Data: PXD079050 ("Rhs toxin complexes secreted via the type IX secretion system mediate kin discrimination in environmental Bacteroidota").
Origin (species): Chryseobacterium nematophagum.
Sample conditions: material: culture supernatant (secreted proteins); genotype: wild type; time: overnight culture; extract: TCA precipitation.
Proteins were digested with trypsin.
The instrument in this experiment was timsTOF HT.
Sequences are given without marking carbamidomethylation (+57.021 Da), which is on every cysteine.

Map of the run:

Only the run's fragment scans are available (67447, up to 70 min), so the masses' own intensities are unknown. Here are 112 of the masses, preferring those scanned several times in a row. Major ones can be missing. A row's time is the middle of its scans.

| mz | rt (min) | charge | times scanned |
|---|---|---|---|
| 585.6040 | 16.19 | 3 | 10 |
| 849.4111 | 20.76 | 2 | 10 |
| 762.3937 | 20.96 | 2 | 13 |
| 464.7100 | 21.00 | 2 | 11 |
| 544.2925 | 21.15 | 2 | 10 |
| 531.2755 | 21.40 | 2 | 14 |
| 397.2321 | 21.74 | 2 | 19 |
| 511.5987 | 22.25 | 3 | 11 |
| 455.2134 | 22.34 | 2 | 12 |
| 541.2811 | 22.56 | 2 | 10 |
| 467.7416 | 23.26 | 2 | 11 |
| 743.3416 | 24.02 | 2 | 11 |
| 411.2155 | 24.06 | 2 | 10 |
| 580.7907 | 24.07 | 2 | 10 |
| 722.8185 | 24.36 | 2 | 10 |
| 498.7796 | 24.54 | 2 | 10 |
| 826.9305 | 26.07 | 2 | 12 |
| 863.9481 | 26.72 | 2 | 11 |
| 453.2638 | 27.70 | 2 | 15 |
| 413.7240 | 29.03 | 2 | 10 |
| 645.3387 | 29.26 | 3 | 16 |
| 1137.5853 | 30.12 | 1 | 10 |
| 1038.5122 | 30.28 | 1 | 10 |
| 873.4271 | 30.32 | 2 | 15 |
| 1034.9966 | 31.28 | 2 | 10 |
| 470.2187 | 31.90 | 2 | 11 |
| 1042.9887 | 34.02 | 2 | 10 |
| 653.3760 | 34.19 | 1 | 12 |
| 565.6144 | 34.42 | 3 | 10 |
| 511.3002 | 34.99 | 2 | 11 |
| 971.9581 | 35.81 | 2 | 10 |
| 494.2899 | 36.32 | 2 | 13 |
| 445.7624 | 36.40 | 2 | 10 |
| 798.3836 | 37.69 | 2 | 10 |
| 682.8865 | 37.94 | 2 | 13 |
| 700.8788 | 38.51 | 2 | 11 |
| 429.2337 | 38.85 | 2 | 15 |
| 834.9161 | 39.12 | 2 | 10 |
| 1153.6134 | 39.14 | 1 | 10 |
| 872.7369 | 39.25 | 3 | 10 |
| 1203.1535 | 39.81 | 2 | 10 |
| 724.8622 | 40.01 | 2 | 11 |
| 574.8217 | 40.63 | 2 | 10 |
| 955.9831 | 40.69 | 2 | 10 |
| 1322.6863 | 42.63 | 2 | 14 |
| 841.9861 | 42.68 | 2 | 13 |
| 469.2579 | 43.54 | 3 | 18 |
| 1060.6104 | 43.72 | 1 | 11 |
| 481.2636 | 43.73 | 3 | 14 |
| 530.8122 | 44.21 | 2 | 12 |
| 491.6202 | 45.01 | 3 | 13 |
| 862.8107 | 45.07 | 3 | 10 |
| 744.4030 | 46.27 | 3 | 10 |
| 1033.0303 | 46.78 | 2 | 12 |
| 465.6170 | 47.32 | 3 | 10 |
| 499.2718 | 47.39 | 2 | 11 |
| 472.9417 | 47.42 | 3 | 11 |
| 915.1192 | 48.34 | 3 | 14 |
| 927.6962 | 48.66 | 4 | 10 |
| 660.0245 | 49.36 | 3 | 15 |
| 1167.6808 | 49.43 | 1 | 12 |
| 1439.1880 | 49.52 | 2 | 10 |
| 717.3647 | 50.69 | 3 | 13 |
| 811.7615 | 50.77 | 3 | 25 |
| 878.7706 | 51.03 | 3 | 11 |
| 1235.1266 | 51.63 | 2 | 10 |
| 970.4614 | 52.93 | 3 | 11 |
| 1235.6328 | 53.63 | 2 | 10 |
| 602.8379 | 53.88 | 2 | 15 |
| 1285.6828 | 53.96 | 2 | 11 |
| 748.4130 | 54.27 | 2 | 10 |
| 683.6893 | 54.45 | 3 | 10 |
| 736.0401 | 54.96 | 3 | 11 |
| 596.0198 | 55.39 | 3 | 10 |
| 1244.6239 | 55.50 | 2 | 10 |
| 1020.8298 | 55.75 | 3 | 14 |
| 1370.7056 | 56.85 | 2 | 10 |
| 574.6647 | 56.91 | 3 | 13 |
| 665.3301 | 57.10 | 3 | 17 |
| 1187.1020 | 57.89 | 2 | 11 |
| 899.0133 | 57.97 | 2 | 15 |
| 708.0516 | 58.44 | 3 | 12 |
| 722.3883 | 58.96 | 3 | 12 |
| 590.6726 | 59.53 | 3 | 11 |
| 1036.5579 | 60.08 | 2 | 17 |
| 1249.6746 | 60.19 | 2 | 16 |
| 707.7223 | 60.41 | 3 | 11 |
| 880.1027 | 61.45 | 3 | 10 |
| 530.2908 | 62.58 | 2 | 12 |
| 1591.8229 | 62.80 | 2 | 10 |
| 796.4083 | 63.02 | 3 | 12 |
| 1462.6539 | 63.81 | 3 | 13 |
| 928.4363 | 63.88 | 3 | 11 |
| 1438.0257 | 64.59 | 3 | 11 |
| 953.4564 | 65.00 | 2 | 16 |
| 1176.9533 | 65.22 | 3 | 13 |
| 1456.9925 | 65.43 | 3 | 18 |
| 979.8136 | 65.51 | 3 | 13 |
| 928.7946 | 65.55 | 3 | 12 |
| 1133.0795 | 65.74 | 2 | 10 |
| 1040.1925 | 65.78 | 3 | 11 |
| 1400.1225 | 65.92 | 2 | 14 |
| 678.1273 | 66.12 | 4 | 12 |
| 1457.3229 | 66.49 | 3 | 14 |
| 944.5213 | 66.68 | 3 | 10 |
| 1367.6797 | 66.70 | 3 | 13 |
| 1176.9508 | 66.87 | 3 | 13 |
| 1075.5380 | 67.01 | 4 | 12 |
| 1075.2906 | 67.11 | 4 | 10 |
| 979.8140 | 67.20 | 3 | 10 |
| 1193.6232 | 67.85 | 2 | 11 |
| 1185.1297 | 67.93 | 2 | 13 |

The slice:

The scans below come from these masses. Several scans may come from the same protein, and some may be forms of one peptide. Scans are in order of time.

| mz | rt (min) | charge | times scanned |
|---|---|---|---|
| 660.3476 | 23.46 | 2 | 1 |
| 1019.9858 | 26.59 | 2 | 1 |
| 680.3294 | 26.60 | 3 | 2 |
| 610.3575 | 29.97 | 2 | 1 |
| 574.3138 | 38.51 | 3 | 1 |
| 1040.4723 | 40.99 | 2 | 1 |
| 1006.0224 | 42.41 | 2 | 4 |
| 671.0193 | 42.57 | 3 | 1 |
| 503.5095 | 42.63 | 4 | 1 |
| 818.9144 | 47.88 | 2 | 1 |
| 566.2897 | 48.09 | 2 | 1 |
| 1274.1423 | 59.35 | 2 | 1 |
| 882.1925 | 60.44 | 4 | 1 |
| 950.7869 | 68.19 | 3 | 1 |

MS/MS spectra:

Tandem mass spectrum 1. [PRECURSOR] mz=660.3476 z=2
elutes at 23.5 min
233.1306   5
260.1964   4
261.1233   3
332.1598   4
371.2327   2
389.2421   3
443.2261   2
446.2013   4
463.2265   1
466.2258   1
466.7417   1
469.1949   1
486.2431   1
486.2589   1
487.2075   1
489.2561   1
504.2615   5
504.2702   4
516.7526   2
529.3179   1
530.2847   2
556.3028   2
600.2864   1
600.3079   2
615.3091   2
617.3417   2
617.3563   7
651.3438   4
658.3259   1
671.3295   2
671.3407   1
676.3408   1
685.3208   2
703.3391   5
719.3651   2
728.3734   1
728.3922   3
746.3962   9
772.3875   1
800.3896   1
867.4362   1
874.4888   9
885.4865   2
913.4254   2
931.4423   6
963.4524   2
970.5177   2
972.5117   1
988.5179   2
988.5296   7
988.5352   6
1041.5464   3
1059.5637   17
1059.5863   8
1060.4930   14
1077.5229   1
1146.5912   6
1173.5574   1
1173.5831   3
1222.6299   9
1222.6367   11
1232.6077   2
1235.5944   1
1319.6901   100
Match: PYANKEIDELK [secure, 99%]
Annotation:
  260.1964 y2
  389.2421 y3
  504.2702 y4
  617.3563 y5
  746.3962 y6
  874.4888 y7
  988.5296 y8
  1059.5637 y9
  530.2847 y9^2+
  1222.6299 y10
  261.1233 b2
  332.1598 b3
  446.2013 b4
  703.3391 b6
  931.4423 b8
  466.2258 b8^2+
  1060.4930 b9
  1173.5831 b10
  371.2327 y3-H2O
  486.2589 y4-H2O
  728.3734 y6-H2O
  970.5177 y8-H2O
  1041.5464 y9-H2O
  685.3208 b6-H2O
  913.4254 b8-H2O
  233.1306 a2
  651.3438 p-H2O^2+
  1319.6901 p
  443.2261 int(ANKE)

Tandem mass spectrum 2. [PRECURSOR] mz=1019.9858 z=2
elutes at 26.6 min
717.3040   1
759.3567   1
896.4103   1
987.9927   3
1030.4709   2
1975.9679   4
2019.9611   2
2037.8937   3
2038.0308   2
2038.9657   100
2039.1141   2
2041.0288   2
Match: ALSESNDVVDIHHAGTAM(ox)R [uncertain, 60%]
Annotation:
  759.3567 y7
  896.4103 y8
  717.3040 b7
  1030.4709 b10
  2038.9657 p

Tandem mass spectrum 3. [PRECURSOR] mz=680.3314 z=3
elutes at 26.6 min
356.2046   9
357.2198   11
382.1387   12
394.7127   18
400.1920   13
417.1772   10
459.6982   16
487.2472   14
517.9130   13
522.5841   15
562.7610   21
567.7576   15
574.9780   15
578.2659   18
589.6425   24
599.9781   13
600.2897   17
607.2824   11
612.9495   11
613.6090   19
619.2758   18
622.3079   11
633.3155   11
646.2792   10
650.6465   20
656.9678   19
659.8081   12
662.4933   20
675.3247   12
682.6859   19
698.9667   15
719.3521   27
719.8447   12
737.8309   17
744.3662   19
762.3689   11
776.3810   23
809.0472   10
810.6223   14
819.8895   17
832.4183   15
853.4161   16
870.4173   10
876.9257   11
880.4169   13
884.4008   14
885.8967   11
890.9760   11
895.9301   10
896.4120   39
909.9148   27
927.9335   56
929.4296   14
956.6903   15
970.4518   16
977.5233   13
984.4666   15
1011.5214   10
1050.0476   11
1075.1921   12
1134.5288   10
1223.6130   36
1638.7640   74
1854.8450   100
Match: ALSESNDVVDIHHAGTAM(ox)R [secure, 99%]
Annotation:
  622.3079 y6
  896.4120 y8
  562.7610 y10^2+
  1223.6130 y11
  719.3521 y13^2+
  776.3810 y14^2+
  1638.7640 y15
  819.8895 y15^2+
  884.4008 y16^2+
  1854.8450 y17
  927.9335 y17^2+
  984.4666 y18^2+
  832.4183 y8-CH4SO
  895.9301 y17-CH4SO^2+

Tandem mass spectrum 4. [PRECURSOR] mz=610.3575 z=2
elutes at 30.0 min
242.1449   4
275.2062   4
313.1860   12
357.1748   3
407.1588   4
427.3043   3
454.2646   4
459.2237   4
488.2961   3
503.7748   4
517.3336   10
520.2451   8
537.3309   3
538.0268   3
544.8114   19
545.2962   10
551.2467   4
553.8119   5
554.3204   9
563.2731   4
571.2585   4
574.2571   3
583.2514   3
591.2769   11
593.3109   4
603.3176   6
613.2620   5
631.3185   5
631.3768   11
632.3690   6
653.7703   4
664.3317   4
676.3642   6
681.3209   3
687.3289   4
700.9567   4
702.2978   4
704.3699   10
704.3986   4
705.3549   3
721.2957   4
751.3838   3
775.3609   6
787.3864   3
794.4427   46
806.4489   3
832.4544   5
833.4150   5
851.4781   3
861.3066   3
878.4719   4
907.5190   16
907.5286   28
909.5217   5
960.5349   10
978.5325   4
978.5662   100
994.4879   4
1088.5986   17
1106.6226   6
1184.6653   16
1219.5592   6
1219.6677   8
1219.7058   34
Match: LQALYNELKK [secure, 99%]
Annotation:
  275.2062 y2
  517.3336 y4
  631.3768 y5
  794.4427 y6
  907.5286 y7
  454.2646 y7^2+
  978.5662 y8
  1106.6226 y9
  553.8119 y9^2+
  313.1860 b3
  960.5349 y8-H2O
  1088.5986 y9-H2O
  544.8114 y9-H2O^2+
  545.2962 y9-NH3^2+
  1219.7058 p
  357.1748 int(NEL)
  407.1588 int(YNE)

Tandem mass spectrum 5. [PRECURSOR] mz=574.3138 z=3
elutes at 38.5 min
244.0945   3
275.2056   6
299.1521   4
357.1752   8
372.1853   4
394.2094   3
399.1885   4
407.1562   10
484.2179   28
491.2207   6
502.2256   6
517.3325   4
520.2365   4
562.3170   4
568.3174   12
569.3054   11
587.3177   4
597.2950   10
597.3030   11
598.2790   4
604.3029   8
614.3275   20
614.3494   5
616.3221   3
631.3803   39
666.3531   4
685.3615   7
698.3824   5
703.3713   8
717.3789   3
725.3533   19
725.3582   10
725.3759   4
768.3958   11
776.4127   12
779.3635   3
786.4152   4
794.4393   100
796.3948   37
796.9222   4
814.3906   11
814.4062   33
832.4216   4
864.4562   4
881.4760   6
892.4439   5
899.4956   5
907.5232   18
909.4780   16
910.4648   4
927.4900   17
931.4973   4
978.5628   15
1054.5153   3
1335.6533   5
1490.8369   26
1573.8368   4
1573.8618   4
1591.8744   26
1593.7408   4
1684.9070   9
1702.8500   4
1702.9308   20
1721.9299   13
Against scan 4, this peptide measures about 501.22 Da heavier. Shared peaks include that scan's y2, y4, y5, y6, y7 and y8. Moved by the same mass: scan 4's b3 to 814.4062 (b7 here).
Match: ETDRLQALYNELKK [secure, 99%]
Annotation:
  275.2056 y2
  517.3325 y4
  631.3803 y5
  794.4393 y6
  907.5232 y7
  978.5628 y8
  1490.8369 y12
  1591.8744 y13
  502.2256 b4
  372.1853 b6^2+
  814.4062 b7
  927.4900 b8
  614.3494 y5-NH3
  1573.8618 y13-H2O
  484.2179 b4-H2O
  597.3030 b5-H2O
  598.2790 b5-NH3
  299.1521 b5-H2O^2+
  725.3582 b6-H2O
  796.3948 b7-H2O
  399.1885 b7-NH3^2+
  909.4780 b8-H2O
  910.4648 b8-NH3
  786.4152 a7
  899.4956 a8
  568.3174 p-H2O^3+
  244.0945 int(NE)
  357.1752 int(NEL)
  407.1562 int(YNE)
  520.2365 int(LYNE)

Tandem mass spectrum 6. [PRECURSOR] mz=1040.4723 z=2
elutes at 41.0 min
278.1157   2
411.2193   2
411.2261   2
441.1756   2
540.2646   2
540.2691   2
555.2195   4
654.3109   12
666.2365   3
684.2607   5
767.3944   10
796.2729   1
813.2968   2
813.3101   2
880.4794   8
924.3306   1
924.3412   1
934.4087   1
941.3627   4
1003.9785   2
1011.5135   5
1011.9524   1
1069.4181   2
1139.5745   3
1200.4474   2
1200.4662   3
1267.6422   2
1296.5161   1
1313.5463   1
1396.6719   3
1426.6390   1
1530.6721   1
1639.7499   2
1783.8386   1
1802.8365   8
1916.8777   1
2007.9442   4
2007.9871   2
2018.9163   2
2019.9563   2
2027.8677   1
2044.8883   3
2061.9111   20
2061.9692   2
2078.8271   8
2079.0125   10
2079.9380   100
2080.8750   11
Match: YNYNEEQQMLLNETYK [secure, 99%]
Annotation:
  411.2261 y3
  540.2646 y4
  654.3109 y5
  767.3944 y6
  880.4794 y7
  1011.5135 y8
  1139.5745 y9
  1267.6422 y10
  1396.6719 y11
  1639.7499 y13
  1802.8365 y14
  1916.8777 y15
  278.1157 b2
  441.1756 b3
  555.2195 b4
  684.2607 b5
  813.3101 b6
  941.3627 b7
  1069.4181 b8
  1200.4662 b9
  1313.5463 b10
  1426.6390 b11
  796.2729 b6-NH3
  924.3412 b7-NH3
  1296.5161 b10-NH3
  2079.9380 p

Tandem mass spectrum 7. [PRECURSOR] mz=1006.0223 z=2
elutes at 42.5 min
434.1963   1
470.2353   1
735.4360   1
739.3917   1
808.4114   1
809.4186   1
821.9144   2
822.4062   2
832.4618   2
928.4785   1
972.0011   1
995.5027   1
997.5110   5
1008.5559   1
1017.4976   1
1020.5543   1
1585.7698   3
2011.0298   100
Match: AALLGYKDYAHYVLEER [probable, 90%]
Annotation:
  808.4114 y6
  1585.7698 y12
  832.4618 b8
  995.5027 b9
  997.5110 p-NH3^2+
  2011.0298 p

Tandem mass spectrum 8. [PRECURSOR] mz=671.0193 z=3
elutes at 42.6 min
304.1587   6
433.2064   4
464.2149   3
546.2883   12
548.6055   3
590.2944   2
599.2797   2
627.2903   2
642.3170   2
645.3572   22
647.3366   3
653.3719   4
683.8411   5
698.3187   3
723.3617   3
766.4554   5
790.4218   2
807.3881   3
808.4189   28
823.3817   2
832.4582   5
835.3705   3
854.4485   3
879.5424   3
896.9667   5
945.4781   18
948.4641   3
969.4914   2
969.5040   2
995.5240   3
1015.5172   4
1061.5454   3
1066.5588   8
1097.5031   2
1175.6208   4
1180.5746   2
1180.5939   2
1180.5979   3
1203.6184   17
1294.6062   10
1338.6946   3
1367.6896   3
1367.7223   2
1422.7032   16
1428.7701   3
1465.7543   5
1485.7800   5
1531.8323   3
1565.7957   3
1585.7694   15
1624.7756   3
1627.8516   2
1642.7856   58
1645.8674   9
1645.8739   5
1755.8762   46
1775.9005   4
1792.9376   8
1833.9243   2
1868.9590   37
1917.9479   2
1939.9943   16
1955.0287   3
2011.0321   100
Same neutral mass as scan 7, in a different charge state and at about the same time. The peaks in common include that scan's b8, b9, y6 and y12.
Match: AALLGYKDYAHYVLEER [secure, 99%]
Annotation:
  304.1587 y2
  433.2064 y3
  546.2883 y4
  645.3572 y5
  808.4189 y6
  945.4781 y7
  590.2944 y9^2+
  1294.6062 y10
  1422.7032 y11
  1585.7694 y12
  1642.7856 y13
  1755.8762 y14
  1868.9590 y15
  1939.9943 y16
  647.3366 y16^3+
  832.4582 b8
  995.5240 b9
  1066.5588 b10
  1203.6184 b11
  683.8411 b12^2+
  1465.7543 b13
  854.4485 b15^2+
  1624.7756 y13-H2O
  1175.6208 a11
  2011.0321 p
  464.2149 int(GYKD)

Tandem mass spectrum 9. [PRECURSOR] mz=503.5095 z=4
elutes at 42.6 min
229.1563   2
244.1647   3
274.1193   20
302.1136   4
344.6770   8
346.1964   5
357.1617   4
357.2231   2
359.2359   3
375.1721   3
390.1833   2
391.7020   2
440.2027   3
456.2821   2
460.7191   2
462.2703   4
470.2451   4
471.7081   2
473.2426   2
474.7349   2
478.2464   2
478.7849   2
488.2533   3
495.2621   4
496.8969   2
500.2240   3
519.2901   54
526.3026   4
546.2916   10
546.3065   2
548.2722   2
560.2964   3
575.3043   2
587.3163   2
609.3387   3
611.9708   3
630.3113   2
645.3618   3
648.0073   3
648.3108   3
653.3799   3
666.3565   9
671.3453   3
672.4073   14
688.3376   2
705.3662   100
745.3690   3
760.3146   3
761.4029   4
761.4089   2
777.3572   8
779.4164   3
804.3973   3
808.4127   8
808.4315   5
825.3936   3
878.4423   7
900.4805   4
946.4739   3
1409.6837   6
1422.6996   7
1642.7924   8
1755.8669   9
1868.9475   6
The same neutral mass as scan 8, in a different charge state and at about the same time. Recurring here: that scan's y4, y5, y6, y11, y13, y14 and y15.
Match: AALLGYKDYAHYVLEER [probable, 90%]
Annotation:
  546.2916 y4
  645.3618 y5
  808.4127 y6
  473.2426 y7^2+
  1422.6996 y11
  1642.7924 y13
  548.2722 y13^3+
  1755.8669 y14
  878.4423 y14^2+
  1868.9475 y15

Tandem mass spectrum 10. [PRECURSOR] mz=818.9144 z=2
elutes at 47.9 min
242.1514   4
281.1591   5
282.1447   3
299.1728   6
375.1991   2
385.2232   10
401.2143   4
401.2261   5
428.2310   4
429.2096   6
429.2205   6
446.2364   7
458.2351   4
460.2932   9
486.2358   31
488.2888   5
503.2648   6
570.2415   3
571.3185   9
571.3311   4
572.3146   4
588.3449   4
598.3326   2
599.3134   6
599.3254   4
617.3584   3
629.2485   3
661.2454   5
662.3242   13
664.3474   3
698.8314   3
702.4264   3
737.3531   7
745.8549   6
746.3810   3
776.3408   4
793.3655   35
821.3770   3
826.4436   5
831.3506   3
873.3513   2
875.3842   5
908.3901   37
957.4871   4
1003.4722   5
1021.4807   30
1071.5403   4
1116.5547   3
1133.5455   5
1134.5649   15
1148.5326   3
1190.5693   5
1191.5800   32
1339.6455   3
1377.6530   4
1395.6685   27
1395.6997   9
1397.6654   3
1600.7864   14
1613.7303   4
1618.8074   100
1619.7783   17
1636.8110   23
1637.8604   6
Match: QLGFGILDMNYHTK [secure, 99%]
Annotation:
  385.2232 y3
  662.3242 y5
  793.3655 y6
  908.3901 y7
  1021.4807 y8
  1134.5649 y9
  1191.5800 y10
  1395.6685 y12
  242.1514 b2
  299.1728 b3
  446.2364 b4
  503.2648 b5
  745.8549 b13^2+
  776.3408 y6-NH3
  1003.4722 y8-H2O
  1116.5547 y9-H2O
  1377.6530 y12-H2O
  746.3810 y13-NH3^2+
  281.1591 b3-H2O
  282.1447 b3-NH3
  428.2310 b4-H2O
  429.2096 b4-NH3
  486.2358 b5-NH3
  598.3326 b6-H2O
  599.3134 b6-NH3
  826.4436 b8-H2O
  957.4871 b9-H2O
  1071.5403 b10-H2O
  737.3531 b13-NH3^2+
  1636.8110 p

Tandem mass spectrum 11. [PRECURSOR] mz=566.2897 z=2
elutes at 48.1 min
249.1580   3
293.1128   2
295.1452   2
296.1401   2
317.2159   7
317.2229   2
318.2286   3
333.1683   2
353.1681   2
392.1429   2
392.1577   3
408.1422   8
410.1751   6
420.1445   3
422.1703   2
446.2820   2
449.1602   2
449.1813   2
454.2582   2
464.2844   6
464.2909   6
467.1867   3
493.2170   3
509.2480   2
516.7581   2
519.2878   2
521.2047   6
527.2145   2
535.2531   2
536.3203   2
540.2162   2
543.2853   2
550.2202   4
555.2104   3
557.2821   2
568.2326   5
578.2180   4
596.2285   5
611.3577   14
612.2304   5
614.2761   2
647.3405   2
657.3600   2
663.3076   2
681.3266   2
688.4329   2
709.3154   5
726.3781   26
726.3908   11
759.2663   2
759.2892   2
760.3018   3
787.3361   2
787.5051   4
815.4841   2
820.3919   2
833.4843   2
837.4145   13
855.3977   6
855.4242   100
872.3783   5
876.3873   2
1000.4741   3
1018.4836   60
Match: IYEDFFGIK [secure, 99%]
Annotation:
  317.2159 y3
  464.2844 y4
  611.3577 y5
  726.3781 y6
  855.4242 y7
  1018.4836 y8
  872.3783 b7
  837.4145 y7-H2O
  1000.4741 y8-H2O
  249.1580 a2
  557.2821 p-H2O^2+
  293.1128 int(YE)
  295.1452 int(FF)
  392.1429 int(EDF)
  467.1867 int(DFFG)

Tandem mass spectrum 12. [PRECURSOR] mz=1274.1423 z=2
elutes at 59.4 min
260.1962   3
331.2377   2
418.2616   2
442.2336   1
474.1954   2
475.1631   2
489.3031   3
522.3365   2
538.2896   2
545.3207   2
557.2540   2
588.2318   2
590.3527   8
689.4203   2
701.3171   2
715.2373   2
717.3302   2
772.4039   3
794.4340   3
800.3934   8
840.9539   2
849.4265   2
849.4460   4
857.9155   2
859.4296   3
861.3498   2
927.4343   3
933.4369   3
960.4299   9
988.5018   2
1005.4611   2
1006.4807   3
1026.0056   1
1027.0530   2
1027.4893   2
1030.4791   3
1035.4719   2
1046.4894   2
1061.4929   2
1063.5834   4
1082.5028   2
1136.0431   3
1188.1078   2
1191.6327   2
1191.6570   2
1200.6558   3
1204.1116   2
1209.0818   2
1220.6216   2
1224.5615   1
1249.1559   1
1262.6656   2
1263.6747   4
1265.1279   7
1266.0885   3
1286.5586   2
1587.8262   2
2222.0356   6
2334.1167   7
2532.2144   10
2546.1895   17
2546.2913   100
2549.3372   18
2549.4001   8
Match: IVLDMNNCPDIAQTLCVTASALK [secure, 99%]
Annotation:
  260.1962 y2
  331.2377 y3
  418.2616 y4
  489.3031 y5
  590.3527 y6
  689.4203 y7
  849.4460 y8
  1063.5834 y10
  1191.6327 y11
  1262.6656 y12
  1587.8262 y15
  794.4340 y15^2+
  988.5018 y18^2+
  2222.0356 y20
  800.3934 b7
  960.4299 b8
  1209.0818 y22-NH3^2+
  772.4039 a7
  1265.1279 p-H2O^2+
  475.1631 int(DMNN)

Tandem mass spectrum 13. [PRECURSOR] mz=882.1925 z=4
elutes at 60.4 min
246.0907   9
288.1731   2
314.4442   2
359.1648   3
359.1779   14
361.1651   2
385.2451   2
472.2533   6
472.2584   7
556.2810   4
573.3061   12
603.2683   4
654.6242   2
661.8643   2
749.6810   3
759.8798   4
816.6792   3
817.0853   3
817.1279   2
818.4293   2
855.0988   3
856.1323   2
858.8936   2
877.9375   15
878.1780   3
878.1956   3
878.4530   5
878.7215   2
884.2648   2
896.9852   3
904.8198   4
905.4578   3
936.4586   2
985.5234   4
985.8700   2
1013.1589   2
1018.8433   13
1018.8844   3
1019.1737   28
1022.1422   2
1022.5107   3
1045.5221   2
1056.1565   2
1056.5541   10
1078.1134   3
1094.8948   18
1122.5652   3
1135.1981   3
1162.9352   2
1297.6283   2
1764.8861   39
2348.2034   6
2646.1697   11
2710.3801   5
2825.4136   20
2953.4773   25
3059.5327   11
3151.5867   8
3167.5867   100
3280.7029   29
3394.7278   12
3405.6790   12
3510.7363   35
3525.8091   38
Match: MNILTENFNTPYHSAPFNIIKNEDFLPAFK [probable, 90%]
Annotation:
  896.9852 y15^2+
  2348.2034 y20
  817.0853 y21^3+
  855.0988 y22^3+
  2710.3801 y23
  2953.4773 y25
  1018.8433 y26^3+
  3167.5867 y27
  3280.7029 y28
  3394.7278 y29
  246.0907 b2
  359.1779 b3
  472.2584 b4
  573.3061 b5
  556.2810 b5-NH3
  858.8936 b15-NH3^2+
  877.9375 p-NH3^4+
  472.2533 int(PFNI)
  878.1956 p-NH3^4+ iso1
  878.4530 p-NH3^4+ iso2
  1019.1737 y26^3+ iso1

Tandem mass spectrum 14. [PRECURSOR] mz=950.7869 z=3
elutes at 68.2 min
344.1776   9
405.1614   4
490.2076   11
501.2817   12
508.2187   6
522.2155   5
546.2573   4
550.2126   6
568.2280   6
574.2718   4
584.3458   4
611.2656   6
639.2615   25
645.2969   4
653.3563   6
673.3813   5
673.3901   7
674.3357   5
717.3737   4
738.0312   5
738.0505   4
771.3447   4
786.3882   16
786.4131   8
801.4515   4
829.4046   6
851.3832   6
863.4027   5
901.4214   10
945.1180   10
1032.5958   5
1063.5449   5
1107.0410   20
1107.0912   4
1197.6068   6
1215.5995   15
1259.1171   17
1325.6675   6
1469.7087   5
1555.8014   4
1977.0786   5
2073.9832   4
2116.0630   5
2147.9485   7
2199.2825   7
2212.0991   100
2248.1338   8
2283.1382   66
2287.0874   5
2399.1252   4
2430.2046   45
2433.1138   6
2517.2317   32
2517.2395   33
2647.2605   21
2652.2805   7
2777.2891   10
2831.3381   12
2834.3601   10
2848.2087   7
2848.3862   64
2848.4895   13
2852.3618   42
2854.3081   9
Match: MAMSFAPFCLIQELHIEDENVVEK [uncertain, 60%]
Annotation:
  717.3737 y6
  2212.0991 y18
  2283.1382 y19
  2430.2046 y20
  1215.5995 y20^2+
  2517.2317 y21
  1259.1171 y21^2+
  568.2280 b5
  639.2615 b6
  550.2126 b5-H2O
  611.2656 a6
  945.1180 p-NH3^3+
  405.1614 int(PFC)

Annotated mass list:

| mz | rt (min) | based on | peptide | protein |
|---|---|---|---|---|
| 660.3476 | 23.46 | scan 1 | PYANKEIDELK | oligopeptidase A (A0A3M7LB48) |
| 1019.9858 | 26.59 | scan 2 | ALSESNDVVDIHHAGTAM(ox)R (uncertain) | 3-phosphoshikimate 1-carboxyvinyltransferase (A0A3M7L8B6), if the peptide is right |
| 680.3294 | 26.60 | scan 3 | ALSESNDVVDIHHAGTAM(ox)R | 3-phosphoshikimate 1-carboxyvinyltransferase (A0A3M7L8B6) |
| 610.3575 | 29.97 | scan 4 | LQALYNELKK | 3-phosphoshikimate 1-carboxyvinyltransferase (A0A3M7L8B6) |
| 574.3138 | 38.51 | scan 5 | ETDRLQALYNELKK | 3-phosphoshikimate 1-carboxyvinyltransferase (A0A3M7L8B6) |
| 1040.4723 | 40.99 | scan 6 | YNYNEEQQMLLNETYK | oligopeptidase A (A0A3M7LB48) |
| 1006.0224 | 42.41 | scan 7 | AALLGYKDYAHYVLEER | oligopeptidase A (A0A3M7LB48) |
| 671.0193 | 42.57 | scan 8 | AALLGYKDYAHYVLEER | oligopeptidase A (A0A3M7LB48) |
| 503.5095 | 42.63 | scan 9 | AALLGYKDYAHYVLEER | oligopeptidase A (A0A3M7LB48) |
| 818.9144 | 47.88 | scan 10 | QLGFGILDMNYHTK | oligopeptidase A (A0A3M7LB48) |
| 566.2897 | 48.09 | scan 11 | IYEDFFGIK | 3-phosphoshikimate 1-carboxyvinyltransferase (A0A3M7L8B6) |
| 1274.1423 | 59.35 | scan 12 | IVLDMNNCPDIAQTLCVTASALK | 3-phosphoshikimate 1-carboxyvinyltransferase (A0A3M7L8B6) |
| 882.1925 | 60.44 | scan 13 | MNILTENFNTPYHSAPFNIIKNEDFLPAFK | oligopeptidase A (A0A3M7LB48) |
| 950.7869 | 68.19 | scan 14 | MAMSFAPFCLIQELHIEDENVVEK (uncertain) | 3-phosphoshikimate 1-carboxyvinyltransferase (A0A3M7L8B6), if the peptide is right |

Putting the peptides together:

- Scans 1, 6, 7, 8, 9, 10 and 13: 5 peptides of oligopeptidase A (D1632_06340, A0A3M7LB48). These scans cover residues 1-30, 123-138, 269-285, 306-316 and 546-559 of its 672 residues.
- Scans 3, 4, 5, 11 and 12: 5 peptides of 3-phosphoshikimate 1-carboxyvinyltransferase (D1632_18055, A0A3M7L8B6). These scans cover residues 53-71, 251-259, 283-305 and 320-333 of its 408 residues. Scans 2 and 14 may belong here too.